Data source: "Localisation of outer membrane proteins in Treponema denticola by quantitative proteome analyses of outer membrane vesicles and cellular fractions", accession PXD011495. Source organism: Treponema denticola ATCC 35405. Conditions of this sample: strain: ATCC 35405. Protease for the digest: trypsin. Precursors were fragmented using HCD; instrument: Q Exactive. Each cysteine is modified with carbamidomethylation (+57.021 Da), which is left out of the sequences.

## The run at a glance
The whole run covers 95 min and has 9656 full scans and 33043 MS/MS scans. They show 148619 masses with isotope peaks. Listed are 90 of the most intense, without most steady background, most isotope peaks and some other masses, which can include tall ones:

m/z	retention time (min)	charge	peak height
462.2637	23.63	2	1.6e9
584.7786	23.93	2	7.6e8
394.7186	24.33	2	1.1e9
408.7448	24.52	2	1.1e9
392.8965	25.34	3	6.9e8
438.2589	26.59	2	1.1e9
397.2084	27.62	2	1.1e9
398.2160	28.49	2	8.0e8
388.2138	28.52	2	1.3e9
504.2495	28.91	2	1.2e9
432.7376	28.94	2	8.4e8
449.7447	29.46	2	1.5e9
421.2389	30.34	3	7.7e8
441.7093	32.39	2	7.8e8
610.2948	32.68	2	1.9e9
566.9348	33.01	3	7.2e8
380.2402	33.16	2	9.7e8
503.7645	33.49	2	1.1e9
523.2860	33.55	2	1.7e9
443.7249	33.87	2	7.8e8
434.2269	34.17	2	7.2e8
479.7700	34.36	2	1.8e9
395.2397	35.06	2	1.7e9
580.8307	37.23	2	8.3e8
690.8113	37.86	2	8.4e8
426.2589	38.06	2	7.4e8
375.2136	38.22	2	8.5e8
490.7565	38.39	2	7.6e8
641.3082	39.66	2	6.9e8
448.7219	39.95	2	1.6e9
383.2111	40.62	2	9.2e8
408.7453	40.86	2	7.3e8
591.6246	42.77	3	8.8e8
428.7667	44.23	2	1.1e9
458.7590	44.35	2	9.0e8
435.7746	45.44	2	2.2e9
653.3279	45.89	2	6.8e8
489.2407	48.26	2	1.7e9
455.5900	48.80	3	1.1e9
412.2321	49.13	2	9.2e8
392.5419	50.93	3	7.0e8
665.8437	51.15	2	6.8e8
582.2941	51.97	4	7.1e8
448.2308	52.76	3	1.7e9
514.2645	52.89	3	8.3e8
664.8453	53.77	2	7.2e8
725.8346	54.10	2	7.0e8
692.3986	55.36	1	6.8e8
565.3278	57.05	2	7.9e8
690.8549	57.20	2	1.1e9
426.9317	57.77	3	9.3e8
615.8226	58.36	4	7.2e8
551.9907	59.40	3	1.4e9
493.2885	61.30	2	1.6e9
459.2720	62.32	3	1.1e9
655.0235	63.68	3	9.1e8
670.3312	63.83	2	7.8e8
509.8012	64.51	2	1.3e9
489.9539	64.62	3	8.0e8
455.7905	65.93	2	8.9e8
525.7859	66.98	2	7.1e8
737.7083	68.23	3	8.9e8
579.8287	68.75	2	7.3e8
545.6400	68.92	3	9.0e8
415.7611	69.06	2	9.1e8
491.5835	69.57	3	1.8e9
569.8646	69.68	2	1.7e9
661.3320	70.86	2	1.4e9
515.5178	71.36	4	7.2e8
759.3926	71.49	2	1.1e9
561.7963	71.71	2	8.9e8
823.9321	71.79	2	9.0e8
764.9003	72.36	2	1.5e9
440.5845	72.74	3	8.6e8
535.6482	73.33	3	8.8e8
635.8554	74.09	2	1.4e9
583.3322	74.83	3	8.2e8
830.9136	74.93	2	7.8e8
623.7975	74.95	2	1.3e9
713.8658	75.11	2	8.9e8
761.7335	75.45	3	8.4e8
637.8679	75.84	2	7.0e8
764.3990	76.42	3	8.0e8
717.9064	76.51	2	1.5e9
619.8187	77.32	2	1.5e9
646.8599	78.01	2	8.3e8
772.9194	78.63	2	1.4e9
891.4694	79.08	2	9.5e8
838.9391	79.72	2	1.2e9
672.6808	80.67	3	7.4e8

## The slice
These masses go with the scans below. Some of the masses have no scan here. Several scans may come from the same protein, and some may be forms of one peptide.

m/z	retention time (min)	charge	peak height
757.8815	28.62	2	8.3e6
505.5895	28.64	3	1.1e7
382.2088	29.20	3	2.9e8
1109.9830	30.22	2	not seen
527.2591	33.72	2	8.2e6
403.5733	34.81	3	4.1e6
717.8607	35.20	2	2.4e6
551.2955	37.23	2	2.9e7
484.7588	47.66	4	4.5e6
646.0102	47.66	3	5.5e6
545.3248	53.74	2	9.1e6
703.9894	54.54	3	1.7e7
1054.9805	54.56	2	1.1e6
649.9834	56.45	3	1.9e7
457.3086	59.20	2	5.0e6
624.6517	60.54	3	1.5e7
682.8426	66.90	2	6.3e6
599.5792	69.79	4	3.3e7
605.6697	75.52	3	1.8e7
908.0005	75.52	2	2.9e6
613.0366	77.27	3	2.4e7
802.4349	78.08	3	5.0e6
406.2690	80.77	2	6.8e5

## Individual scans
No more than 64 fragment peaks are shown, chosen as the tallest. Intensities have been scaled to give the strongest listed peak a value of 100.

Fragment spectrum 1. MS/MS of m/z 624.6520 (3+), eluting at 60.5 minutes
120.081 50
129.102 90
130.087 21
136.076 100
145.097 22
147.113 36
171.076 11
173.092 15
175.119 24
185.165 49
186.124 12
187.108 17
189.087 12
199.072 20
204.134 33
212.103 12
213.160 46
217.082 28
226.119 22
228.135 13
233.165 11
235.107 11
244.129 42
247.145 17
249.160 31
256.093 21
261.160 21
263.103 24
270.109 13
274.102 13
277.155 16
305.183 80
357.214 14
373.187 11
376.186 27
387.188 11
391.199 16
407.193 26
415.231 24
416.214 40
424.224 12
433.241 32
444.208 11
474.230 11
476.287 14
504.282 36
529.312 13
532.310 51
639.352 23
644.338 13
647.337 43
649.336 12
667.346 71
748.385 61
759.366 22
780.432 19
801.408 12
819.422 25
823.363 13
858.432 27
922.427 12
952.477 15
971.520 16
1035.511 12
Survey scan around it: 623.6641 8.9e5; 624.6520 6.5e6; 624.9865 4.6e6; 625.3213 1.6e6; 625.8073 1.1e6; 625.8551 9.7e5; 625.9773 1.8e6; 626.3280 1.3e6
Top candidate: KDFLYIGDTATDVQTGK (99%)
Source protein: phosphoglycolate phosphatase (TDE_2716, Q73J60)
Identified fragments: 136.076 Y immonium; 129.102 y(1)-H2O; 305.183 y(3); 667.346 b(5); 748.385 y(7); 532.310 y(5); 120.081 F immonium; 647.337 y(6); 244.129 b(2); 416.214 y(4)-NH3; 147.113 y(1); 504.282 b(4); 204.134 y(2); 433.241 y(4); 249.160 internal LY-CO; 217.082 internal DT; 376.186 internal DFL; 819.422 y(8); 263.103 internal DF; 415.231 y(4)-H2O; 639.352 a(5); 226.119 b(2)-H2O; 145.097 internal TA-CO; 130.087 y(1)-NH3; 256.093 internal GDT-H2O; 261.160 internal FL; 199.072 internal DT-H2O; 780.432 b(6); 187.108 y(2)-NH3; 391.199 b(3); 277.155 internal LY; 173.092 internal TA; 952.477 b(8); 476.287 a(4); 228.135 internal VQ; 274.102 internal GDT; 189.087 internal DT-CO; 424.224 internal FLY; 801.408 y(8)-H2O; 186.124 y(2)-H2O; 649.336 b(5)-H2O; 233.165 internal FL-CO; 373.187 b(3)-H2O; 444.208 internal TDVQ; 235.107 internal DF-CO; 387.188 internal IGDT

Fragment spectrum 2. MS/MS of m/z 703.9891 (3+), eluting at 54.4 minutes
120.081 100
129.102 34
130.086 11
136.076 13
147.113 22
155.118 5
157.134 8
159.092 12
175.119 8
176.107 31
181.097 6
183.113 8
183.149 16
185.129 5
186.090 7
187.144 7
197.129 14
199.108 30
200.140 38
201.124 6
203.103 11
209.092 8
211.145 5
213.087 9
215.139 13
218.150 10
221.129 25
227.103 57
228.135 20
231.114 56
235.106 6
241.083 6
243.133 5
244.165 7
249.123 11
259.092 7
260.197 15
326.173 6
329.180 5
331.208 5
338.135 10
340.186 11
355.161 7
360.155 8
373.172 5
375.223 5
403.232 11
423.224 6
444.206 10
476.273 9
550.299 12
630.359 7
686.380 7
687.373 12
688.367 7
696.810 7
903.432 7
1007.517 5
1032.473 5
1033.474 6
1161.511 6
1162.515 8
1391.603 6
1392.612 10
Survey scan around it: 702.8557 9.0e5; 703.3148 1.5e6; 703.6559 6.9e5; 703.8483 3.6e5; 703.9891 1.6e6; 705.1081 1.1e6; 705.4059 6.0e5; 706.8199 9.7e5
Top candidate: FTEPEITEEESEHFGQAK picked at isotope +2 (99%)
Source protein: Oligopeptide/dipeptide ABC transporter, permease protein (TDE_1074, Q73NS8)
Identified fragments: 120.081 F immonium; 231.114 b(2)-H2O; 200.140 y(2)-H2O; 129.102 y(1)-H2O; 221.129 a(2); 147.113 y(1); 550.299 y(5); 130.086 y(1)-NH3; 249.123 b(2); 340.186 internal PEI; 403.232 y(4); 218.150 y(2); 1392.612 y(12) isotope; 1162.515 y(10) isotope; 360.155 b(3)-H2O; 903.432 y(8); 1391.603 y(12); 1033.474 y(9) isotope; 1161.511 y(10); 201.124 y(2)-NH3; 1032.473 y(9); 329.180 y(3)-NH3

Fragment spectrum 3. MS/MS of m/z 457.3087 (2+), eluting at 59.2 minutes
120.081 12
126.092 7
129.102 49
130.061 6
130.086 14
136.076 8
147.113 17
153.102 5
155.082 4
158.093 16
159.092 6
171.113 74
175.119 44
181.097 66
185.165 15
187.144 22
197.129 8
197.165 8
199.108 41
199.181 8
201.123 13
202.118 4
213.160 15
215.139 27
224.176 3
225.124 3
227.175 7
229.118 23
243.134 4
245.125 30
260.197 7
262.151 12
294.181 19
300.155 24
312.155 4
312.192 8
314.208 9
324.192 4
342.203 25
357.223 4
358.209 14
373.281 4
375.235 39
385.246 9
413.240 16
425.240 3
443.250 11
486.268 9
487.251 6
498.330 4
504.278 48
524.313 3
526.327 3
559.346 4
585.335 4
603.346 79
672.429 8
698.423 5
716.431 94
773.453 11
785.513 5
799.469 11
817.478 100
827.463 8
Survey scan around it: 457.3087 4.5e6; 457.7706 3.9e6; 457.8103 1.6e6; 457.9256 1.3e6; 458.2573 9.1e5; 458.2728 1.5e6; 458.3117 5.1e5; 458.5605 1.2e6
Top candidate: KLLADLIK (85%)
Source protein: phosphoglycolate phosphatase (TDE_2716, Q73J60)
Identified fragments: 129.102 y(1)-H2O; 147.113 y(1); 130.086 y(1)-NH3; 672.429 y(6); 260.197 y(2); 785.513 y(7); 559.346 y(5); 373.281 y(3); 524.313 b(5)-NH3; 224.176 b(2)-H2O

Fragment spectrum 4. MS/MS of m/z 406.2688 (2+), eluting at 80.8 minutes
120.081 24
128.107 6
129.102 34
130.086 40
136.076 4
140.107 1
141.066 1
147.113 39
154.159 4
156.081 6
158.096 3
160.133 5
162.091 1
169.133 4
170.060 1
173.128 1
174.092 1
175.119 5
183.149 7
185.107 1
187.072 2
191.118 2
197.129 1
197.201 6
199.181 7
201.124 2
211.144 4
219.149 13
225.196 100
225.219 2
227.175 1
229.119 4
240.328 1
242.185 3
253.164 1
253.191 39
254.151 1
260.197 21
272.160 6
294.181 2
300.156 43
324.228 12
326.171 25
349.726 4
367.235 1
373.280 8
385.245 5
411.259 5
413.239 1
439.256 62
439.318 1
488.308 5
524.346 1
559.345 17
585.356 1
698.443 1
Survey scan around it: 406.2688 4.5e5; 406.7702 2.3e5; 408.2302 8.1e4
Against scan 3, this peptide measures about 102.08 Da lighter. Recurring here: scan 3's y(1), y(2), y(3) and y(5).
Top candidate: [+26.0157]-LLADLIK (80%)
Source protein: phosphoglycolate phosphatase (TDE_2716, Q73J60), if the peptide is right
Identified fragments: 225.196 a(2); 439.256 b(4); 300.156 internal LAD; 130.086 y(1)-NH3; 147.113 y(1); 253.191 b(2); 129.102 y(1)-H2O; 260.197 y(2); 559.345 y(5); 324.228 b(3); 373.280 y(3); 199.181 internal LI-CO; 411.259 a(4); 488.308 y(4); 229.119 internal DL; 242.185 y(2)-H2O; 187.072 internal AD; 201.124 internal DL-CO; 413.239 internal LADL; 227.175 internal LI; 140.107 b(1)

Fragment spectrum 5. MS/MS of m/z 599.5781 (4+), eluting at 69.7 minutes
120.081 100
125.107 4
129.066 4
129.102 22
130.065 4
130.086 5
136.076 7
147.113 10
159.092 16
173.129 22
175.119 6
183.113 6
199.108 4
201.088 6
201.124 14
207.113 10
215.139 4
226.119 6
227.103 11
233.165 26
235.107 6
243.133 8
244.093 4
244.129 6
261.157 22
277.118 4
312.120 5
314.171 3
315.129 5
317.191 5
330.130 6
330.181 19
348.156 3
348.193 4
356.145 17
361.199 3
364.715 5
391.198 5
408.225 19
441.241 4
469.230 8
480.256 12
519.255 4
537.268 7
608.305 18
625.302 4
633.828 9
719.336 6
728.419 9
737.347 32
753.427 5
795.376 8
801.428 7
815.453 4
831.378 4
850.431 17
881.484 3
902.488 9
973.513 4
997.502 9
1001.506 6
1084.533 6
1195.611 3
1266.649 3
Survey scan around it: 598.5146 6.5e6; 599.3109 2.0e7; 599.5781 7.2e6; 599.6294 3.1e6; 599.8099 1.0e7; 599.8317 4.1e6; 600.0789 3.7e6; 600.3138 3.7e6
Top candidate: KRPELEQAGADAIISSPEEILK picked at isotope +1 (90%)
Source protein: phosphoglycolate phosphatase (TDE_2716, Q73J60)
Identified fragments: 129.102 y(1)-H2O; 408.225 y(7)++; 147.113 y(1); 633.828 b(12)++; 728.419 y(6); 902.488 y(8); 130.086 y(1)-NH3; 364.715 y(6)++; 753.427 b(6); 815.453 y(7); 441.241 b(7)++; 1195.611 b(11); 881.484 b(7); 1266.649 b(12)

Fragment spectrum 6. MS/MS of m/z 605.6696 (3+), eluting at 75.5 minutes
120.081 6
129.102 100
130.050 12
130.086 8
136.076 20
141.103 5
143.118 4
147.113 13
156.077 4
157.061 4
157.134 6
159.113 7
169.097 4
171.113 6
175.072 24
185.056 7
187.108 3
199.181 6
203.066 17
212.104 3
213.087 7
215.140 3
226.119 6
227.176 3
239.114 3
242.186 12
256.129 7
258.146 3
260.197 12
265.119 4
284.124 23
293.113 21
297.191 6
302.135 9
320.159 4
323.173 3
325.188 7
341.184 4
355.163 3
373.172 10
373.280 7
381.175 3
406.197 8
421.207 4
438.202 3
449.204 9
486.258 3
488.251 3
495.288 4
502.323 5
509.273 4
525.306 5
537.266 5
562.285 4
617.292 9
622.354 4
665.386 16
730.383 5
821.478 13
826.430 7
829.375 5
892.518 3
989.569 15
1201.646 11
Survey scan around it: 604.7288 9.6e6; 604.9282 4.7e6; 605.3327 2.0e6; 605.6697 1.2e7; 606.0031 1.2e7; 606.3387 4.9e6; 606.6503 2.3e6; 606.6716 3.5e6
Top candidate: DSVALKPDPAGVYEILK (99%)
Source protein: phosphoglycolate phosphatase (TDE_2716, Q73J60)
Identified fragments: 129.102 y(1)-H2O; 175.072 a(2); 284.124 b(3)-H2O; 293.113 internal YE; 136.076 Y immonium; 203.066 b(2); 665.386 y(5); 989.569 y(9); 821.478 y(7); 147.113 y(1); 260.197 y(2); 242.186 y(2)-H2O; 1201.646 y(11); 373.172 b(4); 302.135 b(3); 449.204 internal GVYE; 617.292 internal PAGVYE; 406.197 internal YEI; 130.086 y(1)-NH3; 826.430 b(8); 325.188 internal PAGV; 373.280 y(3); 213.087 internal PD; 159.113 internal SV-CO; 185.056 b(2)-H2O; 171.113 internal VA; 199.181 internal IL-CO; 226.119 internal PAG; 502.323 y(4); 141.103 internal PA-CO; 537.266 internal PDPAGV; 320.159 internal GVY; 169.097 internal PA; 495.288 y(9)++; 341.184 internal KPD; 143.118 internal VA-CO; 265.119 internal YE-CO; 488.251 internal PAGVY; 438.202 internal PDPAG; 892.518 y(8); 381.175 internal PDPA; 486.258 b(5); 187.108 internal SV; 227.176 internal IL; 355.163 b(4)-H2O; 258.146 internal SVA

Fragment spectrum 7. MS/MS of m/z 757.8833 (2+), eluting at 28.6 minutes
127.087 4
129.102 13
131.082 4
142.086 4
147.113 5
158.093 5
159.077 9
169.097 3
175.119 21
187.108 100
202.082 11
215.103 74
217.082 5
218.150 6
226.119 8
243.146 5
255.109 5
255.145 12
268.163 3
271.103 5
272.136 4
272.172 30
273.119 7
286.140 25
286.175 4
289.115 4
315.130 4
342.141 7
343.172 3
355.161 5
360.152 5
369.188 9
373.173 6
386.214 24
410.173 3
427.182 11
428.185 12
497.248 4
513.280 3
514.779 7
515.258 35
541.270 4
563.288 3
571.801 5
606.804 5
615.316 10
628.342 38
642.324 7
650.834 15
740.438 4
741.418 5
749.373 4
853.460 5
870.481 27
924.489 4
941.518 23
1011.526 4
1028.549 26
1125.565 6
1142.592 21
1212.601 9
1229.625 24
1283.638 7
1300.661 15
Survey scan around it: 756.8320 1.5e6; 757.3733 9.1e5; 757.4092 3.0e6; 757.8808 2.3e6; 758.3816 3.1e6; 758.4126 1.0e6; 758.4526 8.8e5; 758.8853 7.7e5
Top candidate: DVASNSANKIENPR (99%)
Source protein: Oligopeptide/dipeptide ABC transporter, permease protein (TDE_1074, Q73NS8)
Identified fragments: 187.108 a(2); 215.103 b(2); 628.342 y(5); 515.258 y(4); 272.172 y(2); 870.481 y(7); 1028.549 y(9); 286.140 b(3); 386.214 y(3); 1229.625 y(11); 941.518 y(8); 175.119 y(1); 1142.592 y(10); 1300.661 y(12); 650.834 y(12)++; 255.145 y(2)-NH3; 202.082 internal SN; 615.316 y(11)++; 369.188 y(3)-NH3; 159.077 internal AS; 1212.601 y(11)-NH3; 1283.638 y(12)-NH3; 273.119 internal ASN; 514.779 y(9)++; 642.324 y(12)-NH3++; 1125.565 y(10)-NH3; 373.173 b(4); 158.093 y(1)-NH3; 355.161 b(4)-H2O; 571.801 y(10)++; 255.109 internal ASN-H2O; 606.804 y(11)-NH3++; 853.460 y(7)-NH3; 271.103 internal SNS-H2O; 243.146 internal NK; 360.152 internal ASNS; 1011.526 y(9)-NH3; 289.115 internal SNS; 924.489 y(8)-NH3; 749.373 p-NH3++; 497.248 y(4)-H2O; 131.082 internal AS-CO; 563.288 y(10)-NH3++

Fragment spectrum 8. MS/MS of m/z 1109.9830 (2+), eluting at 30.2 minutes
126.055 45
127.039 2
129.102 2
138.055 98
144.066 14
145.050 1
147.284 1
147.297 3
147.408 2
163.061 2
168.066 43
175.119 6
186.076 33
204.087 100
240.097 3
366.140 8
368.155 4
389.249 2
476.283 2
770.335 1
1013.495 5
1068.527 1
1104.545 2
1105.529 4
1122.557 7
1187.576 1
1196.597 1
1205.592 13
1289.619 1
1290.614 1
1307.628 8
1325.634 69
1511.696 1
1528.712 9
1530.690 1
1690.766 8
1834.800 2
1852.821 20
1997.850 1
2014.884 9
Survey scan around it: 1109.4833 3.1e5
Top candidate: no confident match

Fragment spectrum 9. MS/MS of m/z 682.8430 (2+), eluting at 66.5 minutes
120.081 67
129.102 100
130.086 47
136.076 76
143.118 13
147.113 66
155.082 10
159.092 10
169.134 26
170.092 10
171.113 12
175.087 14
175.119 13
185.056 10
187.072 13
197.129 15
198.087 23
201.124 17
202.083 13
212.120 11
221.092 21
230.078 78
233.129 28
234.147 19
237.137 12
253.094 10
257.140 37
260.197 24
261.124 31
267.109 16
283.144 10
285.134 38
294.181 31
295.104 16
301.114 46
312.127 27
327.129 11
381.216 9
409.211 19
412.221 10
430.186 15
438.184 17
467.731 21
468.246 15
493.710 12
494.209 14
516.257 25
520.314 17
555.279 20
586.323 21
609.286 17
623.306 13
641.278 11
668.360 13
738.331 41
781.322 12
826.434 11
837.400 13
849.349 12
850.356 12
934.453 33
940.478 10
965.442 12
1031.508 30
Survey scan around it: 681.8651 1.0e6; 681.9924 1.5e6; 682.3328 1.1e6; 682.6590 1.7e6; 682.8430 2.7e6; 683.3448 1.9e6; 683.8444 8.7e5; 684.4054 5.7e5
Top candidate: YGIPPVDAEEFK (99%)
Source protein: phosphoglycolate phosphatase (TDE_2716, Q73J60)
Identified fragments: 129.102 y(1)-H2O; 136.076 Y immonium; 120.081 F immonium; 147.113 y(1); 130.086 y(1)-NH3; 738.331 y(6); 934.453 y(8); 294.181 y(2); 1031.508 y(9); 516.257 y(9)++; 221.092 b(2); 467.731 y(8)++; 409.211 internal PPVD; 609.286 internal PPVDAE; 837.400 y(7); 623.306 y(5); 641.278 internal PVDAEE

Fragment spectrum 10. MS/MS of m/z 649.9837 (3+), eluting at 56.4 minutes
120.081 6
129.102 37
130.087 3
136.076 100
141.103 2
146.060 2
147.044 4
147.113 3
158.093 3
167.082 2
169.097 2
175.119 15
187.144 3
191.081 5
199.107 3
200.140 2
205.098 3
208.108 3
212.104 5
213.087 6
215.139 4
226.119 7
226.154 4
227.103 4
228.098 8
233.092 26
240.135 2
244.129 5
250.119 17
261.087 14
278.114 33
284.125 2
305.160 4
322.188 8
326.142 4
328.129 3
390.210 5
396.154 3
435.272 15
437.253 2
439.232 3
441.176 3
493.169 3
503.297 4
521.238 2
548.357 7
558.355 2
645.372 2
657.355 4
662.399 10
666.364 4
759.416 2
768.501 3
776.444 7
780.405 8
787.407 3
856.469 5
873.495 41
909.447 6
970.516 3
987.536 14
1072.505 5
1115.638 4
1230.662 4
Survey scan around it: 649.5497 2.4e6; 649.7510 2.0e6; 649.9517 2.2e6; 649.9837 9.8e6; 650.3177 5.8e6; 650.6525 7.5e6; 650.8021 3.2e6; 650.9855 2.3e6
Top candidate: YNYNYDKNPNNIIFR (99%)
Source protein: Oligopeptide/dipeptide ABC transporter, permease protein (TDE_1074, Q73NS8)
Identified fragments: 136.076 Y immonium; 873.495 y(7); 278.114 b(2); 250.119 a(2); 175.119 y(1); 435.272 y(3); 261.087 b(2)-NH3; 987.536 y(8); 662.399 y(5); 322.188 y(2); 548.357 y(4); 776.444 y(6); 120.081 F immonium; 212.104 internal NP; 244.129 internal DK; 856.469 y(7)-NH3; 1115.638 y(9); 305.160 y(2)-NH3; 1230.662 y(10); 970.516 y(8)-NH3; 158.093 y(1)-NH3; 439.232 internal PNNI; 441.176 b(3); 521.238 internal NYDK; 759.416 y(6)-NH3; 645.372 y(5)-NH3; 437.253 y(7)++

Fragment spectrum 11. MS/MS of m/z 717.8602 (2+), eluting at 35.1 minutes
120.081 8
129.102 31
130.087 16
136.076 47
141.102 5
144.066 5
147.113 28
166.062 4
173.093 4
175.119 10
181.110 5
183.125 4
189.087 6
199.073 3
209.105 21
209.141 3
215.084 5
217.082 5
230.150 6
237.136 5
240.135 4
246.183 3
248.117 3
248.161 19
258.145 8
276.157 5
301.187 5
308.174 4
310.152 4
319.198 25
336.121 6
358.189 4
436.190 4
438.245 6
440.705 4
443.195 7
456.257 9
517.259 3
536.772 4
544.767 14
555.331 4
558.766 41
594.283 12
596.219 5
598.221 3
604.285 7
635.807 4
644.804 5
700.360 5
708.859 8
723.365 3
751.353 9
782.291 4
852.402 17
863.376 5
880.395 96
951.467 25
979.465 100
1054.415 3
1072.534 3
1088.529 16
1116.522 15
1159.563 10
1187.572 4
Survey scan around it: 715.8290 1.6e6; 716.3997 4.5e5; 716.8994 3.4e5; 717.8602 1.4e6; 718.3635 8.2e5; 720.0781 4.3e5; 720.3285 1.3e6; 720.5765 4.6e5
Top candidate: no confident match

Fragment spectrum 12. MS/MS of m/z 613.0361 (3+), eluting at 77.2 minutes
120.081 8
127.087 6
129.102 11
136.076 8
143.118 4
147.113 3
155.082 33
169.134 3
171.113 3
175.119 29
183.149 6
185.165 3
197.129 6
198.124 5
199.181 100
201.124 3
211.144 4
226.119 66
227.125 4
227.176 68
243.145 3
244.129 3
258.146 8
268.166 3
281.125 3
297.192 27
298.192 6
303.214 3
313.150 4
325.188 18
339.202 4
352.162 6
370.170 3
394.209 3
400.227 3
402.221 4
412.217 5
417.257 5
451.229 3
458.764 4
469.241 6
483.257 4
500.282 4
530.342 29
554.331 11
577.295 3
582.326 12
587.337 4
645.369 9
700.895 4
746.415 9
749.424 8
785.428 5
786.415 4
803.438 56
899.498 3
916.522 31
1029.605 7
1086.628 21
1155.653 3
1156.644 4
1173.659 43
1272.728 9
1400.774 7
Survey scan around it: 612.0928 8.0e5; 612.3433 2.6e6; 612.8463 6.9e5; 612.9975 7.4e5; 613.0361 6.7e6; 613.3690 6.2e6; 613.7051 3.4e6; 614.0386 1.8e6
Top candidate: LIIPGAVSGLLGTDLNKR (99%)
Source protein: Oligopeptide/dipeptide ABC transporter, permease protein (TDE_1074, Q73NS8)
Identified fragments: 199.181 a(2); 227.176 b(2); 226.119 internal PGA; 803.438 y(7); 1173.659 y(11); 155.082 internal PG; 916.522 y(8); 530.342 y(4); 175.119 y(1); 1086.628 y(10); 325.188 internal PGAV; 645.369 y(5); 1272.728 y(12); 746.415 y(6); 258.146 internal AVS; 749.424 y(15)++; 1029.605 y(9); 1400.774 y(14); 469.241 internal PGAVSG; 183.149 internal IP-CO; 127.087 internal PG-CO; 785.428 y(7)-H2O; 412.217 internal PGAVS; 417.257 y(3); 227.125 internal PGA isotope; 458.764 y(8)++; 339.202 internal IPGA; 143.118 internal AV-CO; 786.415 y(7)-NH3; 587.337 y(11)++; 402.221 y(7)++; 211.144 internal IP; 1156.644 y(11)-NH3; 700.895 y(14)++; 400.227 y(3)-NH3; 243.145 internal NK; 171.113 internal AV; 899.498 y(8)-NH3; 303.214 y(2); 1155.653 y(11)-H2O; 244.129 internal VSG; 268.166 internal IPG

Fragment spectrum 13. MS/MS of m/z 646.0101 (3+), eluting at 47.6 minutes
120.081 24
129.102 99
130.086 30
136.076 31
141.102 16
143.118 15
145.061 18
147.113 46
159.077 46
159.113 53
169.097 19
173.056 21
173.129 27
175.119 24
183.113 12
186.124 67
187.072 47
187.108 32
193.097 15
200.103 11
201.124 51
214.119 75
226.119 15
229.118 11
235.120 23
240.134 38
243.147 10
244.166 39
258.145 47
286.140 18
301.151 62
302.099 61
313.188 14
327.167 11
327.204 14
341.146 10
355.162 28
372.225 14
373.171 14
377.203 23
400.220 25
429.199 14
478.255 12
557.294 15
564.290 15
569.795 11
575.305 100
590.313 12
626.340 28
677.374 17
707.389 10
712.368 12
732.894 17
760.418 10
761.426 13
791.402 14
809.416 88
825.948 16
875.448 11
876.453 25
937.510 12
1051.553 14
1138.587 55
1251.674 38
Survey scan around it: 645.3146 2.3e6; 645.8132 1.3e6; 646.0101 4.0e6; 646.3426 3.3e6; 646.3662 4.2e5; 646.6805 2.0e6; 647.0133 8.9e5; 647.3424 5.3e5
Top candidate: N[+0.9840]GISVNVLSNKPHPTTEK (95%)
Source protein: phosphoglycolate phosphatase (TDE_2716, Q73J60)
Identified fragments: 575.305 y(5); 129.102 y(1)-H2O; 809.416 y(7); 301.151 internal SVN; 1138.587 y(10); 258.145 a(3); 147.113 y(1); 1251.674 y(11); 130.086 y(1)-NH3; 355.162 b(4)-H2O; 626.340 y(11)++; 400.220 internal SVNV; 377.203 y(3); 173.056 b(2); 145.061 a(2); 286.140 b(3); 732.894 y(13)++; 825.948 y(15)++; 557.294 y(5)-H2O; 373.171 b(4); 327.204 internal NVL; 429.199 internal PTTE; 1051.553 y(9); 313.188 internal VNV; 791.402 y(7)-H2O; 937.510 y(8); 478.255 y(4); 712.368 y(6); 569.795 y(10)++

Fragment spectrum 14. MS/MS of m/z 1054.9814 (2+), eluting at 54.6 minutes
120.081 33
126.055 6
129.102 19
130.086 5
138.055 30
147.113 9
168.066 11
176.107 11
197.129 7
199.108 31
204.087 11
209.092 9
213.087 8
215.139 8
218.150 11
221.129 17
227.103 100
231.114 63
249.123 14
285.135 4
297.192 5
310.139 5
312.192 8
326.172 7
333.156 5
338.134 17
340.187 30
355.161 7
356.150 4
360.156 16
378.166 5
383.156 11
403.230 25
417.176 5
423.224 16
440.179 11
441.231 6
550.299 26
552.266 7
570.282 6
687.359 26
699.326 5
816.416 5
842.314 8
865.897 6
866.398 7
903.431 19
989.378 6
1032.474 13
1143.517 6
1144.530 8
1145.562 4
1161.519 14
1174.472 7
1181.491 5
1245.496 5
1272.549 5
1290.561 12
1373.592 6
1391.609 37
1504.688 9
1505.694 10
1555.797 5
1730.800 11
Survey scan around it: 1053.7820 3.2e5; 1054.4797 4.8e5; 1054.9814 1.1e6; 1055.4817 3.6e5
Top candidate: FTEPEITEEESEHFGQAK picked at isotope +1 (99%)
Source protein: Oligopeptide/dipeptide ABC transporter, permease protein (TDE_1074, Q73NS8)
Identified fragments: 227.103 internal EP; 231.114 b(2)-H2O; 1391.609 y(12); 120.081 F immonium; 199.108 internal EP-CO; 340.187 internal PEI; 687.359 y(6); 550.299 y(5); 403.230 y(4); 903.431 y(8); 129.102 y(1)-H2O; 221.129 a(2); 360.156 b(3)-H2O; 1161.519 y(10); 249.123 b(2); 1032.474 y(9); 1290.561 y(11); 1730.800 y(15); 218.150 y(2); 1505.694 y(13) isotope; 1504.688 y(13); 147.113 y(1); 209.092 internal EP-H2O; 215.139 internal IT; 1144.530 y(10)-H2O isotope; 866.398 y(15)++ isotope; 197.129 internal IT-H2O; 1143.517 y(10)-H2O; 1373.592 y(12)-H2O; 865.897 y(15)++; 333.156 internal FGQ; 378.166 b(3); 130.086 y(1)-NH3; 1272.549 y(11)-H2O; 285.135 internal HF

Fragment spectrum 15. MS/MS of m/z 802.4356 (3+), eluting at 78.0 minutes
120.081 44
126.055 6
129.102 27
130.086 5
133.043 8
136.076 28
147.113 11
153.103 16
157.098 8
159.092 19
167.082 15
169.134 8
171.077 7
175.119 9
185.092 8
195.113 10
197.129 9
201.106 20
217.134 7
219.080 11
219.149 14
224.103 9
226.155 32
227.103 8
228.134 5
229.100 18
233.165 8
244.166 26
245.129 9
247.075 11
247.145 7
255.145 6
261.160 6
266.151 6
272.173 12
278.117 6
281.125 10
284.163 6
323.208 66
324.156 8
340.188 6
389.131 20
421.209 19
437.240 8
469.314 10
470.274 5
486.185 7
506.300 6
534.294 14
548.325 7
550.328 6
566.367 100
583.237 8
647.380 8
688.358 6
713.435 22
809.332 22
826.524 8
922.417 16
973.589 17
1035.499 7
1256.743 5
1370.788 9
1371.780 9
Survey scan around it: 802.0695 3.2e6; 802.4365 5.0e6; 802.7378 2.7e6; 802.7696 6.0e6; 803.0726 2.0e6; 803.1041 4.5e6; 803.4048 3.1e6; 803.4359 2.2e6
Top candidate: none found

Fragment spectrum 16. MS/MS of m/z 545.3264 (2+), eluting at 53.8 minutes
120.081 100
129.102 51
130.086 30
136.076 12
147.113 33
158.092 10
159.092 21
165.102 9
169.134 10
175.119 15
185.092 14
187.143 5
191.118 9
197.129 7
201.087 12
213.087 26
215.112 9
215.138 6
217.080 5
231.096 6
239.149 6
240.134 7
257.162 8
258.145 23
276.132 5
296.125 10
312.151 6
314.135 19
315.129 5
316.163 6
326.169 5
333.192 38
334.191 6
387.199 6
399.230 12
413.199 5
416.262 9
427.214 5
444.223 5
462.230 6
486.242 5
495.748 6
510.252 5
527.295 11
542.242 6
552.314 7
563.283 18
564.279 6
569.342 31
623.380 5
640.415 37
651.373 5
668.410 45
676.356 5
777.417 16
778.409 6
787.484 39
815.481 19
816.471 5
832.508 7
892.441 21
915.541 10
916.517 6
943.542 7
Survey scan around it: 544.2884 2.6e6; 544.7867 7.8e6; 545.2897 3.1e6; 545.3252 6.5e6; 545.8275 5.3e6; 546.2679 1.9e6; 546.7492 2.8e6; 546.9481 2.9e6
Top candidate: RIELGVFQK (99%)
Source protein: Oligopeptide/dipeptide ABC transporter, permease protein (TDE_1074, Q73NS8)
Identified fragments: 120.081 F immonium; 129.102 y(1)-H2O; 668.410 b(6); 787.484 a(7); 640.415 a(6); 147.113 y(1); 569.342 b(5); 130.086 y(1)-NH3; 258.145 y(2)-NH3; 815.481 b(7); 399.230 b(3); 915.541 y(8)-H2O; 257.162 y(2)-H2O; 552.314 b(5)-NH3; 943.542 b(8); 916.517 y(8)-NH3

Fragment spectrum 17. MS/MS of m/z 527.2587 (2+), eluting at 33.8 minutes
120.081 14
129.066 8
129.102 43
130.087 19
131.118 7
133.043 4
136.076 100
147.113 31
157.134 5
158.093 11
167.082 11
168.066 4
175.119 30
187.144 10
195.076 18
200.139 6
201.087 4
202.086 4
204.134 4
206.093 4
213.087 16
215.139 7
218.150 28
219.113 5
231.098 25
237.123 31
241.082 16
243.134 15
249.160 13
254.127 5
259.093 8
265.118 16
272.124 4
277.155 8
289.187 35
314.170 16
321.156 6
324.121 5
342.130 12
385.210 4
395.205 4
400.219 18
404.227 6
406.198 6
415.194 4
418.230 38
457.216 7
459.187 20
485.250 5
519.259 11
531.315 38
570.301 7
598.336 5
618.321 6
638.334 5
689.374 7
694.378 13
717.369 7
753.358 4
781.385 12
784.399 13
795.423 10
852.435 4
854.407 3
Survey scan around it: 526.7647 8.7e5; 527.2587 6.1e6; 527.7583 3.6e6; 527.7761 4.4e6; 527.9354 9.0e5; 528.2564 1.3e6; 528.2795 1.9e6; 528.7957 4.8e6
Top candidate: EETYIEAAK (99%)
Source protein: Oligopeptide/dipeptide ABC transporter, permease protein (TDE_1074, Q73NS8)
Identified fragments: 136.076 Y immonium; 129.102 y(1)-H2O; 531.315 y(5); 418.230 y(4); 289.187 y(3); 147.113 y(1); 237.123 internal TY-CO; 218.150 y(2); 231.098 a(2); 130.087 y(1)-NH3; 400.219 y(4)-H2O; 241.082 b(2)-H2O; 265.118 internal TY; 314.170 internal IEA; 243.134 internal IE; 249.160 internal YI-CO; 694.378 y(6); 342.130 b(3)-H2O; 795.423 y(7); 259.093 b(2); 277.155 internal YI; 215.139 internal IE-CO; 406.198 internal YIE; 200.139 y(2)-H2O; 201.087 internal EA; 272.124 internal EAA; 385.210 internal IEAA

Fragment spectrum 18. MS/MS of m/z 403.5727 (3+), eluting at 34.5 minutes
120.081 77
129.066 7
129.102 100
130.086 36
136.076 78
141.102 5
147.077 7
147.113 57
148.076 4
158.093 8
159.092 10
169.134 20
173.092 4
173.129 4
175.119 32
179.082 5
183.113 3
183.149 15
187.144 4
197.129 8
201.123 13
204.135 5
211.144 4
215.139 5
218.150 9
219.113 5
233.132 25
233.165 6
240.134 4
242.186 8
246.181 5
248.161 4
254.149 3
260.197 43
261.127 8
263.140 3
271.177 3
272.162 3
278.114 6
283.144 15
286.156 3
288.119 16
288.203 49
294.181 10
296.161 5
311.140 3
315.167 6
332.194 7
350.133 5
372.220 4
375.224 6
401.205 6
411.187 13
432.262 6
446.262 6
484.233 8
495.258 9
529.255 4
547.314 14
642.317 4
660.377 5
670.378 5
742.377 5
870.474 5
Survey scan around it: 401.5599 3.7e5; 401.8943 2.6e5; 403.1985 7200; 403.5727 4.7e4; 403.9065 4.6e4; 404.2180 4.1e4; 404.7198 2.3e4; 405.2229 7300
Top candidate: KPLKGEYVFK (98%)
Source protein: Oligopeptide/dipeptide ABC transporter, permease protein (TDE_1074, Q73NS8)
Identified fragments: 129.102 y(1)-H2O; 136.076 Y immonium; 120.081 F immonium; 147.113 y(1); 130.086 y(1)-NH3; 294.181 y(2); 197.129 y(3)++; 315.167 internal KGE; 870.474 y(7); 742.377 y(6); 350.133 internal GEY

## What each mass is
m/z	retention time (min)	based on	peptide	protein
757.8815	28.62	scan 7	DVASNSANKIENPR	Oligopeptide/dipeptide ABC transporter, permease protein (Q73NS8)
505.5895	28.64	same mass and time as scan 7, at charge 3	DVASNSANKIENPR	Oligopeptide/dipeptide ABC transporter, permease protein (Q73NS8)
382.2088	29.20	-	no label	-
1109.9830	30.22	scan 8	no label	-
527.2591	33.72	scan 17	EETYIEAAK	Oligopeptide/dipeptide ABC transporter, permease protein (Q73NS8)
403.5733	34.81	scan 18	KPLKGEYVFK	Oligopeptide/dipeptide ABC transporter, permease protein (Q73NS8)
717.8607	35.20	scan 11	no label	-
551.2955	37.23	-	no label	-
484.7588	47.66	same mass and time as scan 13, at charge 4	N[+0.9840]GISVNVLSNKPHPTTEK	phosphoglycolate phosphatase (Q73J60)
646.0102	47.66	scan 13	N[+0.9840]GISVNVLSNKPHPTTEK	phosphoglycolate phosphatase (Q73J60)
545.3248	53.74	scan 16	RIELGVFQK	Oligopeptide/dipeptide ABC transporter, permease protein (Q73NS8)
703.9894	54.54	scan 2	FTEPEITEEESEHFGQAK picked at isotope +2	Oligopeptide/dipeptide ABC transporter, permease protein (Q73NS8)
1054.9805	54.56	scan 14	FTEPEITEEESEHFGQAK picked at isotope +1	Oligopeptide/dipeptide ABC transporter, permease protein (Q73NS8)
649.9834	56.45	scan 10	YNYNYDKNPNNIIFR	Oligopeptide/dipeptide ABC transporter, permease protein (Q73NS8)
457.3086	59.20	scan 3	KLLADLIK	phosphoglycolate phosphatase (Q73J60)
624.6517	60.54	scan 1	KDFLYIGDTATDVQTGK	phosphoglycolate phosphatase (Q73J60)
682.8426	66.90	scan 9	YGIPPVDAEEFK	phosphoglycolate phosphatase (Q73J60)
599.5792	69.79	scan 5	KRPELEQAGADAIISSPEEILK picked at isotope +1	phosphoglycolate phosphatase (Q73J60)
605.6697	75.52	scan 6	DSVALKPDPAGVYEILK	phosphoglycolate phosphatase (Q73J60)
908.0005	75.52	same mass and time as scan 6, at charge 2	DSVALKPDPAGVYEILK	phosphoglycolate phosphatase (Q73J60)
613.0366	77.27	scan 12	LIIPGAVSGLLGTDLNKR	Oligopeptide/dipeptide ABC transporter, permease protein (Q73NS8)
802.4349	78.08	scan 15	no label	-
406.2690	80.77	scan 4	[+26.0157]-LLADLIK (uncertain)	phosphoglycolate phosphatase (Q73J60), if the peptide is right

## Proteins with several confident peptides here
- Scans 1, 3, 5, 6, 9 and 13: 6 peptides of phosphoglycolate phosphatase (TDE_2716, Q73J60). These scans cover residues 31-42, 95-120, 139-155, 162-178 and 193-214 of its 218 residues. Scan 4 may belong here too.
- Scans 2, 7, 10, 12, 14, 16, 17 and 18: 7 peptides of Oligopeptide/dipeptide ABC transporter, permease protein (TDE_1074, Q73NS8). These scans cover residues 83-100, 106-120, 140-148, 203-212, 218-249 and 350-358 of its 464 residues.